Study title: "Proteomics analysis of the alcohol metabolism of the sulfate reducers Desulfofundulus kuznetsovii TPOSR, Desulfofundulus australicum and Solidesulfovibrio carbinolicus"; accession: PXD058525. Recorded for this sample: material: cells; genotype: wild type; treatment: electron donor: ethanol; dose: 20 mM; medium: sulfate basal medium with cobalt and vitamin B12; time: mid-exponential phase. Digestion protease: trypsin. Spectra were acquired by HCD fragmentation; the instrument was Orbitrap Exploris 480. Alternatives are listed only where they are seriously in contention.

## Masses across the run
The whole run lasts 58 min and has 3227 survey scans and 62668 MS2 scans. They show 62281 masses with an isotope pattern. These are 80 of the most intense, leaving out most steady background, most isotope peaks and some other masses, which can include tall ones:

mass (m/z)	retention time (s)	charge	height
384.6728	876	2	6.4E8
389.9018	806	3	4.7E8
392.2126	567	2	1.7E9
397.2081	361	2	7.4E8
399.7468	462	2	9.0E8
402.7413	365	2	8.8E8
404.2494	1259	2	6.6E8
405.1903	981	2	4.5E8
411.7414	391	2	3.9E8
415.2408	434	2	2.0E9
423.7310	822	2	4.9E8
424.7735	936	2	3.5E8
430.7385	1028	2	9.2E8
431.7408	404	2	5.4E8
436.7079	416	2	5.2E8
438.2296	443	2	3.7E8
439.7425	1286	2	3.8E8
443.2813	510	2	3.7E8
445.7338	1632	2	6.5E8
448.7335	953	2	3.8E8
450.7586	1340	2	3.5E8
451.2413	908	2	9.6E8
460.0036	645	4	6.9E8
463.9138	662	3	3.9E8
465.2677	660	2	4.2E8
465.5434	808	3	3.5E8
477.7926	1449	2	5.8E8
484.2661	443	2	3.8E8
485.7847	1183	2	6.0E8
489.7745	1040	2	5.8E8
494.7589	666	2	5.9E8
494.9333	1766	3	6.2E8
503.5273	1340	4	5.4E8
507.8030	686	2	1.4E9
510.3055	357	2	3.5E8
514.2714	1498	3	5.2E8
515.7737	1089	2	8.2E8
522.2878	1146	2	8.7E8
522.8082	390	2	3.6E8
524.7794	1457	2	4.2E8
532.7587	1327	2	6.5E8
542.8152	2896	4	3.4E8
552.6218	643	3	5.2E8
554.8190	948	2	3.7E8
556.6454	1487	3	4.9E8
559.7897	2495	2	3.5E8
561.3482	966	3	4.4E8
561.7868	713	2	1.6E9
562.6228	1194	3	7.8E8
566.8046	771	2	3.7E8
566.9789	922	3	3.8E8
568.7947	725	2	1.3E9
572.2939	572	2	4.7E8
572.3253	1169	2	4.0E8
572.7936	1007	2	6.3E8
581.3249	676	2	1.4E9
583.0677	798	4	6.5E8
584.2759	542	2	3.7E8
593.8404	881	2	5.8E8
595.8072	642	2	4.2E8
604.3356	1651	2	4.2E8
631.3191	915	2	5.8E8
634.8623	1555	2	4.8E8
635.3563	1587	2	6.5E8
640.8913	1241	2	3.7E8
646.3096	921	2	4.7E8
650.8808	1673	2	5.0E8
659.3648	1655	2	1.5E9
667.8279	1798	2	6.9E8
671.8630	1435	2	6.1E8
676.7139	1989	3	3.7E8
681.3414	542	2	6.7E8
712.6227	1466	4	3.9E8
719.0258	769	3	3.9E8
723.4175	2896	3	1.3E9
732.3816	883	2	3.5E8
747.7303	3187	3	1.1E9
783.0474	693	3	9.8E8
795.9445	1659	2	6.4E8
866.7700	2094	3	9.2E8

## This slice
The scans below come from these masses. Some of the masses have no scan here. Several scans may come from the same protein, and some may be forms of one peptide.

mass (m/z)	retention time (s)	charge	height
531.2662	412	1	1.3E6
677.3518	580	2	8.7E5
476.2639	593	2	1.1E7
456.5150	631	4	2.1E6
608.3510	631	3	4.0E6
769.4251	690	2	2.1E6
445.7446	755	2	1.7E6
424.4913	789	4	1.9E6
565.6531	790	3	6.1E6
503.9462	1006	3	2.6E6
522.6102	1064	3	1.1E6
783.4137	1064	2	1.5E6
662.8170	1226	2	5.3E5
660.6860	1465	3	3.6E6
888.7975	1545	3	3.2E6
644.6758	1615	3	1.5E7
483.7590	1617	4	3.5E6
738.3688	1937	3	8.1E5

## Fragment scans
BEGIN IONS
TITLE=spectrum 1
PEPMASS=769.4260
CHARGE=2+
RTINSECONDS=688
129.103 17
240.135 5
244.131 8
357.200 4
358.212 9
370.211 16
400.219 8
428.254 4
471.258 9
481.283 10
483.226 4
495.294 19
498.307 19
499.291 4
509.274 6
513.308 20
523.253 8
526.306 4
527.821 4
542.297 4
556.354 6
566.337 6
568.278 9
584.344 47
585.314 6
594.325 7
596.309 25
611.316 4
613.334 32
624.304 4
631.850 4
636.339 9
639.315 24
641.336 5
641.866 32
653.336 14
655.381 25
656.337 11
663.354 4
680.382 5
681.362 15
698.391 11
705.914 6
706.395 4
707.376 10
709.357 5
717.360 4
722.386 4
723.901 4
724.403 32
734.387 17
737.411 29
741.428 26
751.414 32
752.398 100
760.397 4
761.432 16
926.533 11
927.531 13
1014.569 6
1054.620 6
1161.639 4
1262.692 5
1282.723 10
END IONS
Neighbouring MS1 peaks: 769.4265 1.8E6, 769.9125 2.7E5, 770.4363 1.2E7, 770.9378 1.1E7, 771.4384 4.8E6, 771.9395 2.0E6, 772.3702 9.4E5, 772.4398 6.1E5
Peak labels: 513.308 y4; 428.254 b5; 542.297 b6; 613.334 b7; 1262.692 y12-H2O; 631.850 y12-H2O^2+; 240.135 b3-H2O; 596.309 b7-NH3
Candidates:
1. TGVIGNATDVPQPIR (unlikely)
Protein: Peptidoglycan-binding protein (C3Y92_01595, A0A4P6HG23, Solidesulfovibrio carbinolicus), if the peptide is right

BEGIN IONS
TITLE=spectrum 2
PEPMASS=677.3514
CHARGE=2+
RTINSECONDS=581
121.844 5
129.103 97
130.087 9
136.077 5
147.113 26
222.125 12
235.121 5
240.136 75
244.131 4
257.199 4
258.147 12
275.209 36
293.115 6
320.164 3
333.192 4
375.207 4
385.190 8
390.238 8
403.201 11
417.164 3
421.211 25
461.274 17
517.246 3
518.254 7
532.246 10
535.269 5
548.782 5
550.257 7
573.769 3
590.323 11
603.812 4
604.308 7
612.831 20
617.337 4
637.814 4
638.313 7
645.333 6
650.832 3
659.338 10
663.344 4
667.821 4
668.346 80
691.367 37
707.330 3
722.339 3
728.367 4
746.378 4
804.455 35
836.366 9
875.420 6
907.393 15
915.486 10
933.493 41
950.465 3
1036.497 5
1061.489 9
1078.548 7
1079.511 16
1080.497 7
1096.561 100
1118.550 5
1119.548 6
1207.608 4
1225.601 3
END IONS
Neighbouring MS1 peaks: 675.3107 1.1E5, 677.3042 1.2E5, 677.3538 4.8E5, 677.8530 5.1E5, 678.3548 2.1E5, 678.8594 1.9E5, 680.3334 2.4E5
Peak labels: 147.113 y1; 933.493 y9; 1096.561 y10; 548.782 y10^2+; 1225.601 y11; 258.147 b2; 421.211 b3; 129.103 y1-H2O; 130.087 y1-NH3; 915.486 y9-H2O; 1078.548 y10-H2O; 240.136 b2-H2O; 403.201 b3-H2O; 668.346 precursor-H2O^2+; 293.115 EY internal; 136.077 imm. Y
Candidates:
1. KEYVDEAITASK (unlikely)
Protein: histidine kinase (C3Y92_16045, A0A4P6I3Z8, Solidesulfovibrio carbinolicus), if the peptide is right

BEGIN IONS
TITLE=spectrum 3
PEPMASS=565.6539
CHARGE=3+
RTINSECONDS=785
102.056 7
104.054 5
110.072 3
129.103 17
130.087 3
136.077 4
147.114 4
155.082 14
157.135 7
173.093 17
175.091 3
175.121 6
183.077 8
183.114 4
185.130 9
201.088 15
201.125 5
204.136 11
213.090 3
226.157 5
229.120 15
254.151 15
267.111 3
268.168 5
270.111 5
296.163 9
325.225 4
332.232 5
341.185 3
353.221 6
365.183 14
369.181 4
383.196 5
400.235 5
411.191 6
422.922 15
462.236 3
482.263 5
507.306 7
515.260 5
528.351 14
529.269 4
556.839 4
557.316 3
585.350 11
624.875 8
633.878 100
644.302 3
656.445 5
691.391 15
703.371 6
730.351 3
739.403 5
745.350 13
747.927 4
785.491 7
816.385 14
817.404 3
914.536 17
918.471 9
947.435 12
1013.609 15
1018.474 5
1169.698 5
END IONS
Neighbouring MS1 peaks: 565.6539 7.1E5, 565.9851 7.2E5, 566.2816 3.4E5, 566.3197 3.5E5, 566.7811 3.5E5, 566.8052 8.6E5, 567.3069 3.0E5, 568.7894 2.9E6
Peak labels: 147.114 y1; 204.136 y2; 332.232 y3; 528.351 y5; 656.445 y6; 785.491 y7; 914.536 y8; 1013.609 y9; 507.306 y9^2+; 556.839 y10^2+; 1169.698 y11; 585.350 y11^2+; 633.878 y12^2+; 691.391 y13^2+; 747.927 y14^2+; 201.088 b2; 129.103 y1-H2O; 130.087 y1-NH3; 624.875 y12-H2O^2+; 183.077 b2-H2O; 296.163 b3-H2O; 411.191 b4-H2O; 102.056 a1; 173.093 a2; 155.082 PG internal; 201.125 LD-CO internal; 213.090 DP internal; 226.157 KP internal; 229.120 LD internal; 254.151 PGV internal; 270.111 DPG internal; 325.225 KPV internal; 353.221 PGVV internal; 369.181 DPGV internal; 383.196 LDPG internal; 482.263 PGVVE internal
Candidates:
1. EALDPGVVEEKPVKGK (confident)
Protein: Peptidoglycan-binding protein (C3Y92_01595, A0A4P6HG23, Solidesulfovibrio carbinolicus)
Likely co-fragmented peptide: LAMATDEPQR (2+, m/z 566.28): 175.121 y1; 185.130 b2; 400.235 y3; 644.302 y5; 745.350 y6; 816.385 y7; 947.435 y8; 1018.474 y9

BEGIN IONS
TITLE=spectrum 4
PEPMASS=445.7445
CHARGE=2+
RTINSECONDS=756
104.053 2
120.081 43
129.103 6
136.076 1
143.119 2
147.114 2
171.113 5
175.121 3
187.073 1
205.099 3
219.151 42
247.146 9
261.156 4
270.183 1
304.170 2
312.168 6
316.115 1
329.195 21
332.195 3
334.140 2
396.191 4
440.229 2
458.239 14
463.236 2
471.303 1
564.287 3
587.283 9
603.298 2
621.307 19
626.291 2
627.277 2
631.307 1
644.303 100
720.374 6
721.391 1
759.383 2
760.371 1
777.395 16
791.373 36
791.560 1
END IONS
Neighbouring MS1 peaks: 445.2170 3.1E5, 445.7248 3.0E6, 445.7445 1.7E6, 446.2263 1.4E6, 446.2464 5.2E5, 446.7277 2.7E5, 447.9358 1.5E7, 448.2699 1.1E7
Peak labels: 147.114 y1; 261.156 y2; 332.195 y3; 463.236 y4; 564.287 y5; 621.307 y6; 720.374 y7; 777.395 y8; 171.113 b2; 270.183 b3; 129.103 y1-H2O; 603.298 y6-H2O; 759.383 y8-H2O; 760.371 y8-NH3; 143.119 a2; 104.053 imm. M
Candidates:
1. LGVGTMANK (confident)
Protein: Peptidoglycan-binding protein (C3Y92_01595, A0A4P6HG23, Solidesulfovibrio carbinolicus)
Likely co-fragmented peptide: VFGEEPGR (2+, m/z 445.73): 175.121 y1; 247.146 b2; 329.195 y3; 458.239 y4; 587.283 y5; 644.303 y6; 791.373 y7

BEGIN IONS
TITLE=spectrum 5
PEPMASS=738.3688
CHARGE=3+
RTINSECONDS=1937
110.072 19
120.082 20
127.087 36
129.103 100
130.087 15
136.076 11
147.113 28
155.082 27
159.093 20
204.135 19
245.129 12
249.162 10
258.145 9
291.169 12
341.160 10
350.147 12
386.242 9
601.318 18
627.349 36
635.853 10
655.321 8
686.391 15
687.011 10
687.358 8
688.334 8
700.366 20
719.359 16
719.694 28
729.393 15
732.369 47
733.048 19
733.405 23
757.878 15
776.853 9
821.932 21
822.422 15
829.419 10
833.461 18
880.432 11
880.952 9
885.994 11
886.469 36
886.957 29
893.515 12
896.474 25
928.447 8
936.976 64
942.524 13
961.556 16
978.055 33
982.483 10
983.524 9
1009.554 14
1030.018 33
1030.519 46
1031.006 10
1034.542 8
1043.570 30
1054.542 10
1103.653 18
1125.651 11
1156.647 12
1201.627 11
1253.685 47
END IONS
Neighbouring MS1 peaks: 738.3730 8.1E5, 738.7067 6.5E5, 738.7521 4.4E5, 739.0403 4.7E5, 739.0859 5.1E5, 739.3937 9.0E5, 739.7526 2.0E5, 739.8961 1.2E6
Peak labels: 147.113 y1; 204.135 y2; 291.169 y3; 688.334 y6; 635.853 y11^2+; 700.366 y12^2+; 757.878 y13^2+; 821.932 y14^2+; 936.976 y16^2+; 1030.018 y17^2+; 687.011 y17^3+; 719.359 y18^3+; 155.082 b2; 341.160 b3; 880.432 b15^2+; 129.103 y1-H2O; 130.087 y1-NH3; 928.447 y16-NH3^2+; 127.087 a2; 732.369 precursor-H2O^3+; 120.082 imm. F; 136.076 imm. Y; 159.093 imm. W; 719.694 y18^3+ M+1; 1030.519 y17^2+ M+1
Candidates:
1. GPWTEKDEAIREIFSYSGK (confident)
Protein: Peptidoglycan-binding protein (C3Y92_01595, A0A4P6HG23, Solidesulfovibrio carbinolicus)
Likely co-fragmented peptide: KMALELFKPFIYSKLEEK (3+, m/z 738.75): 686.391 b6; 833.461 b7; 896.474 y7; 961.556 b8; 1253.685 y10

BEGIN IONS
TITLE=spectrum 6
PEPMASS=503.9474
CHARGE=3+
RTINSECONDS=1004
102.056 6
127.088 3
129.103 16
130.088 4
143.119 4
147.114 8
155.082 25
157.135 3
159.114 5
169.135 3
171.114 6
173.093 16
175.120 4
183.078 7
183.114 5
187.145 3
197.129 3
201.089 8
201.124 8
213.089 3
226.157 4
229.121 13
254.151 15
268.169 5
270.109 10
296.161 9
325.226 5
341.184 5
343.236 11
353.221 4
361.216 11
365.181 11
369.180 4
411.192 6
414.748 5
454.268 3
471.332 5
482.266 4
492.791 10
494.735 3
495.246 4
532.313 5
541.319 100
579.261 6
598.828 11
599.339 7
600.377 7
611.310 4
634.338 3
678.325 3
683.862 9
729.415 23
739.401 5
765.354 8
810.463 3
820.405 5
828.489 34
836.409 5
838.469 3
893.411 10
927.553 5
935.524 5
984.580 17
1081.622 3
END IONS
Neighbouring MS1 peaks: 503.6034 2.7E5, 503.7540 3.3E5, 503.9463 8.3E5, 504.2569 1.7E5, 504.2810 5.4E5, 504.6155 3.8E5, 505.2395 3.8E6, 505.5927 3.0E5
Against scan 3, this peptide measures about 185.12 Da lighter. Recurring here: scan 3's b2 and y1. Moved by the same mass: scan 3's y5 to 343.236 (y3 here), y6 to 471.332 (y4 here), y7 to 600.377 (y5 here), y8 to 729.415 (y6 here), y9 to 828.489 (y7 here).
Peak labels: 147.114 y1; 343.236 y3; 471.332 y4; 600.377 y5; 729.415 y6; 828.489 y7; 414.748 y7^2+; 927.553 y8; 984.580 y9; 492.791 y9^2+; 1081.622 y10; 541.319 y10^2+; 598.828 y11^2+; 201.089 b2; 129.103 y1-H2O; 130.088 y1-NH3; 325.226 y3-H2O; 532.313 y10-H2O^2+; 183.078 b2-H2O; 296.161 b3-H2O; 411.192 b4-H2O; 102.056 a1; 173.093 a2; 127.088 PG-CO internal; 155.082 PG internal; 169.135 PV-CO internal; 197.129 PV internal; 201.124 LD-CO internal; 213.089 DP internal; 226.157 KP internal; 229.121 LD internal; 254.151 PGV internal; 270.109 DPG internal; 353.221 PGVV internal; 369.180 DPGV internal; 454.268 EKPV internal; 482.266 PGVVE internal; 611.310 PGVVEE internal
Candidates:
1. EALDPGVVEEKPVK (confident)
Protein: Peptidoglycan-binding protein (C3Y92_01595, A0A4P6HG23, Solidesulfovibrio carbinolicus)

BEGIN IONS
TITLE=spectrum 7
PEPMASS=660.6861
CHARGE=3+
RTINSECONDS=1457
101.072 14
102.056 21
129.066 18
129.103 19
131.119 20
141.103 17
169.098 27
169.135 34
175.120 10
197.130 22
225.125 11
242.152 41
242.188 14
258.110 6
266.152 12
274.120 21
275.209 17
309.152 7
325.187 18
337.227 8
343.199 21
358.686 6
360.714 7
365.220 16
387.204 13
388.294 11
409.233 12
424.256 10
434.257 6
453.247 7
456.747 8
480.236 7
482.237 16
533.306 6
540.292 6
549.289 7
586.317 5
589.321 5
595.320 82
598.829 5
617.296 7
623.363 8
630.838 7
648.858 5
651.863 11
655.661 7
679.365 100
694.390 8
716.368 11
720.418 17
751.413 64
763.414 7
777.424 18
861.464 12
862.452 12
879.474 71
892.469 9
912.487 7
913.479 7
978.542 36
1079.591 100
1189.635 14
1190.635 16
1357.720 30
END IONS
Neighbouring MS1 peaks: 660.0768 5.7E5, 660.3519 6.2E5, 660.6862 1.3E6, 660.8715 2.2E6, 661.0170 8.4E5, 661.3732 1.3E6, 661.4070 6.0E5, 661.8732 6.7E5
Peak labels: 175.120 y1; 434.257 y3; 549.289 y4; 763.414 y6; 892.469 y7; 1189.635 y10; 595.320 y10^2+; 630.838 y11^2+; 1357.720 y12; 679.365 y12^2+; 777.424 y14^2+; 861.464 y16^2+; 129.066 b2; 258.110 b3; 586.317 y10-H2O^2+; 101.072 a2; 266.152 PAP internal; 365.220 PAPV internal; 102.056 imm. E; 1190.635 y10 M+1
Candidates:
1. GAEPAPVPAPTVELTDKMR picked at isotope +1 (confident)
Protein: Peptidoglycan-binding protein (C3Y92_01595, A0A4P6HG23, Solidesulfovibrio carbinolicus)

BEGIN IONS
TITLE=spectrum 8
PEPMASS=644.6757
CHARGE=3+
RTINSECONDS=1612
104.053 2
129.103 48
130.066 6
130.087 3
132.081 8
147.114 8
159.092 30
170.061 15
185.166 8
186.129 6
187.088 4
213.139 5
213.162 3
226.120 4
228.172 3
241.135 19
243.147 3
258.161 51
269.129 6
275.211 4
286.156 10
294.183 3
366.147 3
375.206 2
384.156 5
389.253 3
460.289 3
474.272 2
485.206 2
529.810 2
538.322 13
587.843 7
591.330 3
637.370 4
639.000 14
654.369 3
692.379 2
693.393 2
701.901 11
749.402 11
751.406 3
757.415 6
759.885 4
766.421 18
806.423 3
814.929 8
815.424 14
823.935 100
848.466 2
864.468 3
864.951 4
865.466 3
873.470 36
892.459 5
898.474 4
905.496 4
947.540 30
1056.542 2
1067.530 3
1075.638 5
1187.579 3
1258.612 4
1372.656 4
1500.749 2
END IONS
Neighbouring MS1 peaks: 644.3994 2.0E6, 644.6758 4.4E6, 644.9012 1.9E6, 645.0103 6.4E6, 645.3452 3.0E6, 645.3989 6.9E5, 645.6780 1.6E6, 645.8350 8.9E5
Peak labels: 147.114 y1; 275.211 y2; 389.253 y3; 460.289 y4; 591.330 y5; 692.379 y6; 749.402 y7; 375.206 y7^2+; 848.466 y8; 905.496 y9; 587.843 y11^2+; 701.901 y13^2+; 766.421 y14^2+; 823.935 y15^2+; 873.470 y16^2+; 286.156 b2; 129.103 y1-H2O; 130.087 y1-NH3; 693.393 y13-NH3^2+; 757.415 y14-H2O^2+; 814.929 y15-H2O^2+; 815.424 y15-NH3^2+; 864.468 y16-H2O^2+; 864.951 y16-NH3^2+; 1067.530 b9-NH3; 258.161 a2; 639.000 precursor-NH3^3+; 243.147 NK internal; 104.053 imm. M; 159.092 imm. W
Candidates:
1. WVDELDRLGVGTMANKK (confident)
Protein: Peptidoglycan-binding protein (C3Y92_01595, A0A4P6HG23, Solidesulfovibrio carbinolicus)

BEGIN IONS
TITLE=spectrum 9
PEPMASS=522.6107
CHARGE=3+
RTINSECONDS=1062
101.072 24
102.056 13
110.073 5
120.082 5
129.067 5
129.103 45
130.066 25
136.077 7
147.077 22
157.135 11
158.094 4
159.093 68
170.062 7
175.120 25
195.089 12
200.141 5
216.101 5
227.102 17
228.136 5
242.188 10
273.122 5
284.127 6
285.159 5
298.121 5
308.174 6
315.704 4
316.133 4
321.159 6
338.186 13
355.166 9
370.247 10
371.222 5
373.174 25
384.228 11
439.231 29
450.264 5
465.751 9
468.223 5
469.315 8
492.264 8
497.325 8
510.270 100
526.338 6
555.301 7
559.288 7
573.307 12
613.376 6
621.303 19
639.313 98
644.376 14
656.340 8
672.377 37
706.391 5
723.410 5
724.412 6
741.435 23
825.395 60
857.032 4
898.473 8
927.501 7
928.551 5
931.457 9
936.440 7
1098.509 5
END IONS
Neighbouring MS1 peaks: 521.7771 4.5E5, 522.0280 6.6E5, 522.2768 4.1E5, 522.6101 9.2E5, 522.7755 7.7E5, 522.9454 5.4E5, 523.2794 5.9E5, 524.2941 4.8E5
Peak labels: 175.120 y1; 338.186 y2; 439.231 y3; 510.270 y4; 639.313 y5; 825.395 y6; 242.188 b2; 370.247 b3; 469.315 b4; 526.338 b5; 613.376 b6; 741.435 b7; 371.222 b7^2+; 927.501 b8; 158.094 y1-NH3; 321.159 y2-NH3; 492.264 y4-H2O; 621.303 y5-H2O; 936.440 y7-NH3; 468.223 y7-H2O^2+; 723.410 b7-H2O; 724.412 b7-NH3; 555.301 b10-H2O^2+; 200.141 QV-CO internal; 216.101 SQ internal; 228.136 QV internal; 273.122 GSQ internal; 285.159 QVG internal; 298.121 WE-H2O internal; 316.133 WE internal; 101.072 imm. Q; 102.056 imm. E; 136.077 imm. Y; 159.093 imm. W
Candidates:
1. IKQVGSQWEATYR (confident)
Protein: Peptidoglycan-binding protein (C3Y92_01595, A0A4P6HG23, Solidesulfovibrio carbinolicus)

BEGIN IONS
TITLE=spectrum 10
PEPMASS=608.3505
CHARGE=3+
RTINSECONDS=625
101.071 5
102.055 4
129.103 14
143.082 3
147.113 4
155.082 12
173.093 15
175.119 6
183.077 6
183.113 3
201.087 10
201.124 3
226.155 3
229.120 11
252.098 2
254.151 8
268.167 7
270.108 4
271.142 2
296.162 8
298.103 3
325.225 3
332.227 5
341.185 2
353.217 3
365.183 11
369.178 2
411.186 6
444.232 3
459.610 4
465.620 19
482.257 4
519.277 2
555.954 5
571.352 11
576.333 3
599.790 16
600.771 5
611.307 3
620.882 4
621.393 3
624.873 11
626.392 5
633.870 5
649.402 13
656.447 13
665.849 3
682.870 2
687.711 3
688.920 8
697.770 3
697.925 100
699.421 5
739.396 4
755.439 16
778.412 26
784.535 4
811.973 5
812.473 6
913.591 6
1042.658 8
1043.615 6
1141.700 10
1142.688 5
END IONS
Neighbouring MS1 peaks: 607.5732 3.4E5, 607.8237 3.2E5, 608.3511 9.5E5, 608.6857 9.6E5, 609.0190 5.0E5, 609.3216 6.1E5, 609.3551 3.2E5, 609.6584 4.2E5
Relative to scan 3, this peptide measures about 128.09 Da heavier. Shared peaks include that scan's b2 and y1. Moved by the same mass: that scan's y2 to 332.227 (y3 here), y5 to 656.447 (y6 here), y6 to 784.535 (y7 here), y7 to 913.591 (y8 here), y9 to 1141.700 (y10 here).
Peak labels: 147.113 y1; 332.227 y3; 656.447 y6; 784.535 y7; 913.591 y8; 1141.700 y10; 571.352 y10^2+; 620.882 y11^2+; 649.402 y12^2+; 697.925 y13^2+; 755.439 y14^2+; 811.973 y15^2+; 201.087 b2; 129.103 y1-H2O; 688.920 y13-H2O^2+; 183.077 b2-H2O; 296.162 b3-H2O; 411.186 b4-H2O; 102.055 a1; 173.093 a2; 155.082 PG internal; 201.124 LD-CO internal; 226.155 KP internal; 229.120 LD internal; 254.151 PGV internal; 270.108 DPG internal; 325.225 KPV internal; 353.217 PGVV internal; 369.178 DPGV internal; 611.307 PGVVEE internal; 812.473 y15^2+ M+1
Candidates:
1. EALDPGVVEEKPVKGKK (confident)
Protein: Peptidoglycan-binding protein (C3Y92_01595, A0A4P6HG23, Solidesulfovibrio carbinolicus)

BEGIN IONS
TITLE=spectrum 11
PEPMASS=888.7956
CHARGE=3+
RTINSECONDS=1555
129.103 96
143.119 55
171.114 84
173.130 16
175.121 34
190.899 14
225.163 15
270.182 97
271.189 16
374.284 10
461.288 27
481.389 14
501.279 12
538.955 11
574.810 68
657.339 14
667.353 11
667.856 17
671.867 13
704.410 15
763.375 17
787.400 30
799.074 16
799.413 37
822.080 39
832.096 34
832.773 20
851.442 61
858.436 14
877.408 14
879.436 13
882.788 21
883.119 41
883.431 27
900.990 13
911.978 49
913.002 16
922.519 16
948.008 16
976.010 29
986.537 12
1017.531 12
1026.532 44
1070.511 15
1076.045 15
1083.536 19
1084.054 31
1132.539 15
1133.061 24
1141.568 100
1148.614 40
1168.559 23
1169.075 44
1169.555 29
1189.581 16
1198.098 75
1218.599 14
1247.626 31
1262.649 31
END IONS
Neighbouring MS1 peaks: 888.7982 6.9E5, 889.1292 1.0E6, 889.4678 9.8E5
Peak labels: none
Candidates: unidentified

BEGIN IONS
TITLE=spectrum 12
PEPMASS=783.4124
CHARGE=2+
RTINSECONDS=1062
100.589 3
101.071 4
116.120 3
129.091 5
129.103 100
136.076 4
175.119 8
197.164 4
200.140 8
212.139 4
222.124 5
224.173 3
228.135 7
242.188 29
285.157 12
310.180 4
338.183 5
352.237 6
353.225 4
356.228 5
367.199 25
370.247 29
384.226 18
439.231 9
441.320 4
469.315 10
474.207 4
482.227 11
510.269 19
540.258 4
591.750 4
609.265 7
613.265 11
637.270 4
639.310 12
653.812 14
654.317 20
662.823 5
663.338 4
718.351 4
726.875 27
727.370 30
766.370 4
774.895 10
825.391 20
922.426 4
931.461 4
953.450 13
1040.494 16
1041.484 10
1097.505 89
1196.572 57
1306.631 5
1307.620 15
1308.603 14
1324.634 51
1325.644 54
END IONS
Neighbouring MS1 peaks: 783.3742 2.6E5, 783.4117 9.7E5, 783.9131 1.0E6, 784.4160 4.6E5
The same neutral mass as scan 9, in a different charge state and at about the same time. The peaks in common include that scan's b3, b4, y1, y2, y3, y4, y5 and y6.
Peak labels: 175.119 y1; 338.183 y2; 439.231 y3; 510.269 y4; 639.310 y5; 825.391 y6; 953.450 y7; 1097.505 y9; 1196.572 y10; 1324.634 y11; 662.823 y11^2+; 726.875 y12^2+; 242.188 b2; 370.247 b3; 469.315 b4; 1306.631 y11-H2O; 653.812 y11-H2O^2+; 718.351 y12-NH3^2+; 224.173 b2-H2O; 352.237 b3-H2O; 441.320 a4; 774.895 precursor-NH3^2+; 200.140 QV-CO internal; 228.135 QV internal; 285.157 QVG internal; 356.228 KQV internal; 101.071 imm. Q; 136.076 imm. Y; 654.317 y11-H2O^2+ M+1; 727.370 y12^2+ M+1; 1325.644 y11 M+1
Candidates:
1. IKQVGSQWEATYR (confident)
Protein: Peptidoglycan-binding protein (C3Y92_01595, A0A4P6HG23, Solidesulfovibrio carbinolicus)

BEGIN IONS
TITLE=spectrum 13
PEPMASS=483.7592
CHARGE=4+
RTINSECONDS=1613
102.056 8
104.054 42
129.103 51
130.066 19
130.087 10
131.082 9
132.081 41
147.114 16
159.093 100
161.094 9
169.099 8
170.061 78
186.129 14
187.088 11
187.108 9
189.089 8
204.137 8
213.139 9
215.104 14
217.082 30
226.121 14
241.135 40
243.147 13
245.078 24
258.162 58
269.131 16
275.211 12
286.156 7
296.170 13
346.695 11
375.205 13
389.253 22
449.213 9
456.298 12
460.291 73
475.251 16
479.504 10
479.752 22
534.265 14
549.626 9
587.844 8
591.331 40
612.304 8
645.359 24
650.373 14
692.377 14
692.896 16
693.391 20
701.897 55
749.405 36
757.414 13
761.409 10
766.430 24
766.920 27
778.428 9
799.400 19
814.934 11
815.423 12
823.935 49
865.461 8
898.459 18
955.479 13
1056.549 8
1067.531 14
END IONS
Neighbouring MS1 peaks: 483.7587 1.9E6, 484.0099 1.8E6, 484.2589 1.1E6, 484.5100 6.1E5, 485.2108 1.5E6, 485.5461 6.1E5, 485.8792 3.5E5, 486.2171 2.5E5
The same neutral mass as scan 8, at another charge and at about the same time. Shared peaks include scan 8's y5, y6, y7, y7^2+, y11^2+, y13^2+, y14^2+ and y15^2+.
Peak labels: 147.114 y1; 275.211 y2; 389.253 y3; 460.291 y4; 591.331 y5; 296.170 y5^2+; 692.377 y6; 346.695 y6^2+; 749.405 y7; 375.205 y7^2+; 587.844 y11^2+; 645.359 y12^2+; 701.897 y13^2+; 766.430 y14^2+; 823.935 y15^2+; 549.626 y15^3+; 286.156 b2; 129.103 y1-H2O; 130.087 y1-NH3; 692.896 y13-H2O^2+; 693.391 y13-NH3^2+; 757.414 y14-H2O^2+; 814.934 y15-H2O^2+; 815.423 y15-NH3^2+; 449.213 b7-NH3^2+; 1067.531 b9-NH3; 534.265 b9-NH3^2+; 612.304 b11-NH3^2+; 258.162 a2; 479.504 precursor-NH3^4+; 187.108 VD-CO internal; 215.104 VD internal; 217.082 DE-CO internal; 243.147 NK internal; 245.078 DE internal; 102.056 imm. E; 104.054 imm. M; 159.093 imm. W; 479.752 precursor-NH3^4+ M+1
Candidates:
1. WVDELDRLGVGTMANKK (confident)
Protein: Peptidoglycan-binding protein (C3Y92_01595, A0A4P6HG23, Solidesulfovibrio carbinolicus)

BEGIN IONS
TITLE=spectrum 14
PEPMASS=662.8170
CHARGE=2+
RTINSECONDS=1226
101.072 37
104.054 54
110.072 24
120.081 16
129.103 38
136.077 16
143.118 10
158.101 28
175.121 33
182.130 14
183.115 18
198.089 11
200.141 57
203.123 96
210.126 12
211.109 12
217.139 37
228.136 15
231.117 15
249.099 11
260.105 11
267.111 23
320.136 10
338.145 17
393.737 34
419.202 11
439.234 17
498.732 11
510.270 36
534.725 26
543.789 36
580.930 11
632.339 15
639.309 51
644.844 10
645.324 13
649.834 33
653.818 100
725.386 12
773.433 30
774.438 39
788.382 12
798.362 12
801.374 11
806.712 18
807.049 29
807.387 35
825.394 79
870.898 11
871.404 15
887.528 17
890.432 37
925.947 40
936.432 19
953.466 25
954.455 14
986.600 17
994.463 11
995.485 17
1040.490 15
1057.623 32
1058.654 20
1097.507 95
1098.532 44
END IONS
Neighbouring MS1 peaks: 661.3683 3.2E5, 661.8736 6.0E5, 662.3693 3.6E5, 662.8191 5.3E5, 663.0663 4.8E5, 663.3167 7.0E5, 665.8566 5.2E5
Against scan 12, the neutral mass is about 241.19 Da lighter. The peaks in common include scan 12's y1, y3, y4, y5, y6, y7 and y9.
Peak labels: 175.121 y1; 439.234 y3; 510.270 y4; 639.309 y5; 825.394 y6; 953.466 y7; 1040.490 y8; 1097.507 y9; 228.136 b2; 807.387 y6-H2O; 936.432 y7-NH3; 210.126 b2-H2O; 211.109 b2-NH3; 101.072 a1; 200.141 a2; 653.818 precursor-H2O^2+; 136.077 imm. Y
Candidates:
1. QVGSQWEATYR (probable)
Protein: Peptidoglycan-binding protein (C3Y92_01595, A0A4P6HG23, Solidesulfovibrio carbinolicus)

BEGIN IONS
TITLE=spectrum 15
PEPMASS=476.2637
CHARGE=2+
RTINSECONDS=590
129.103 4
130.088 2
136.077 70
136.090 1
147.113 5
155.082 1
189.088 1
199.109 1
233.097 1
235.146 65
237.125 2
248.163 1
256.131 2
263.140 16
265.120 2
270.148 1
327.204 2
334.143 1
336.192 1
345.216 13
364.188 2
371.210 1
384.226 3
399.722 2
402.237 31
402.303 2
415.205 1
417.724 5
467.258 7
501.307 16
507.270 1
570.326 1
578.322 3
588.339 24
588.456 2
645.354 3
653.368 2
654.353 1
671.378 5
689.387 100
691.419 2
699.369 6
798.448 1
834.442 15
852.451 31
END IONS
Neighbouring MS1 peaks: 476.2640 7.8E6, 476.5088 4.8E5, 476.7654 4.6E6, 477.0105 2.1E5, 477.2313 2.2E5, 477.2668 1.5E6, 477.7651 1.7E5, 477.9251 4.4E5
Peak labels: 147.113 y1; 248.163 y2; 345.216 y3; 402.237 y4; 501.307 y5; 588.339 y6; 689.387 y7; 852.451 y8; 263.140 b2; 364.188 b3; 129.103 y1-H2O; 130.088 y1-NH3; 327.204 y3-H2O; 384.226 y4-H2O; 570.326 y6-H2O; 671.378 y7-H2O; 834.442 y8-H2O; 417.724 y8-H2O^2+; 235.146 a2; 336.192 a3; 467.258 precursor-H2O^2+; 155.082 GP internal; 189.088 TS internal; 199.109 PT internal; 237.125 YT-CO internal; 256.131 GPT internal; 265.120 YT internal; 136.077 imm. Y
Candidates:
1. VYTSVGPTK (confident)
Protein: Peptidoglycan-binding protein (C3Y92_01595, A0A4P6HG23, Solidesulfovibrio carbinolicus)

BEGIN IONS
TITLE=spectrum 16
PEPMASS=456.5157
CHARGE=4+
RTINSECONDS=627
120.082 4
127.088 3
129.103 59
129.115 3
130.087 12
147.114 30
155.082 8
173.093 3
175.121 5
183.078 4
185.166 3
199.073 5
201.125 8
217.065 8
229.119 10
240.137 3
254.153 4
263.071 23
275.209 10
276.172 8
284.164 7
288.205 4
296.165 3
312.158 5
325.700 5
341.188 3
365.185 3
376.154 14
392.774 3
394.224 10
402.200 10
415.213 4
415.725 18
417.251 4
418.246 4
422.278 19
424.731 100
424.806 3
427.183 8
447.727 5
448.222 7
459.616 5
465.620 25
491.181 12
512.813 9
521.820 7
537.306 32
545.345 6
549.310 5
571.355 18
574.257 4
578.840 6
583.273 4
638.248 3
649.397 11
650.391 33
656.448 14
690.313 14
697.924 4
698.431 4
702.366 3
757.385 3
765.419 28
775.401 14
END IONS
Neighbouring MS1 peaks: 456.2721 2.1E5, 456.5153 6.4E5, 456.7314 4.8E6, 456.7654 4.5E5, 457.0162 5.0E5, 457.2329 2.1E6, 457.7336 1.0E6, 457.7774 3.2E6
Same neutral mass as scan 10, at another charge and at about the same time. Recurring here: scan 10's y1, y6, y10^2+, y12^2+ and y13^2+.
Peak labels: 147.114 y1; 275.209 y2; 656.448 y6; 392.774 y7^2+; 521.820 y9^2+; 571.355 y10^2+; 649.397 y12^2+; 697.924 y13^2+; 465.620 y13^3+; 583.273 b6; 129.103 y1-H2O; 130.087 y1-NH3; 512.813 y9-H2O^2+; 183.078 b2-H2O; 296.165 b3-H2O; 173.093 a2; 698.431 y13^2+ M+1
Candidates:
1. EALDPGVVEEKPVKGKK (confident)
Protein: Peptidoglycan-binding protein (C3Y92_01595, A0A4P6HG23, Solidesulfovibrio carbinolicus)
Likely co-fragmented peptide: M(ox)DIDFKK (2+, m/z 456.73): 263.071 b2; 376.154 b3; 422.278 y3; 491.181 b4; 537.306 y4; 638.248 b5; 650.391 y5; 765.419 y6

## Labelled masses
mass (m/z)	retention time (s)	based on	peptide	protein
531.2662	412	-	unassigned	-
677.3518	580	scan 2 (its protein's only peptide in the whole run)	KEYVDEAITASK (only a guess)	histidine kinase (A0A4P6I3Z8), if the peptide is right (rests on one peptide)
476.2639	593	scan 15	VYTSVGPTK	Peptidoglycan-binding protein (A0A4P6HG23)
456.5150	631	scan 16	EALDPGVVEEKPVKGKK	Peptidoglycan-binding protein (A0A4P6HG23)
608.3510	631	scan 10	EALDPGVVEEKPVKGKK	Peptidoglycan-binding protein (A0A4P6HG23)
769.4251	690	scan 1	TGVIGNATDVPQPIR (only a guess)	Peptidoglycan-binding protein (A0A4P6HG23), if the peptide is right
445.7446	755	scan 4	LGVGTMANK	Peptidoglycan-binding protein (A0A4P6HG23)
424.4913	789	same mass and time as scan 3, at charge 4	EALDPGVVEEKPVKGK	Peptidoglycan-binding protein (A0A4P6HG23)
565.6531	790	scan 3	EALDPGVVEEKPVKGK	Peptidoglycan-binding protein (A0A4P6HG23)
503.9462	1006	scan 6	EALDPGVVEEKPVK	Peptidoglycan-binding protein (A0A4P6HG23)
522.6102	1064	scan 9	IKQVGSQWEATYR	Peptidoglycan-binding protein (A0A4P6HG23)
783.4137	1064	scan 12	IKQVGSQWEATYR	Peptidoglycan-binding protein (A0A4P6HG23)
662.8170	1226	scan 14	QVGSQWEATYR	Peptidoglycan-binding protein (A0A4P6HG23)
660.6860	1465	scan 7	GAEPAPVPAPTVELTDKMR picked at isotope +1	Peptidoglycan-binding protein (A0A4P6HG23)
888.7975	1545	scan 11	unassigned	-
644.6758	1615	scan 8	WVDELDRLGVGTMANKK	Peptidoglycan-binding protein (A0A4P6HG23)
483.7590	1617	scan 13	WVDELDRLGVGTMANKK	Peptidoglycan-binding protein (A0A4P6HG23)
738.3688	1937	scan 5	GPWTEKDEAIREIFSYSGK	Peptidoglycan-binding protein (A0A4P6HG23)

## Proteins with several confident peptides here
- Scans 3, 4, 5, 6, 7, 8, 9, 10, 12, 13, 14, 15 and 16: 10 peptides of Peptidoglycan-binding protein (C3Y92_01595, A0A4P6HG23, Solidesulfovibrio carbinolicus). These scans cover residues 141-157, 161-179, 209-238, 269-277 and 283-301 of its 306 residues. Scan 1 may belong here too.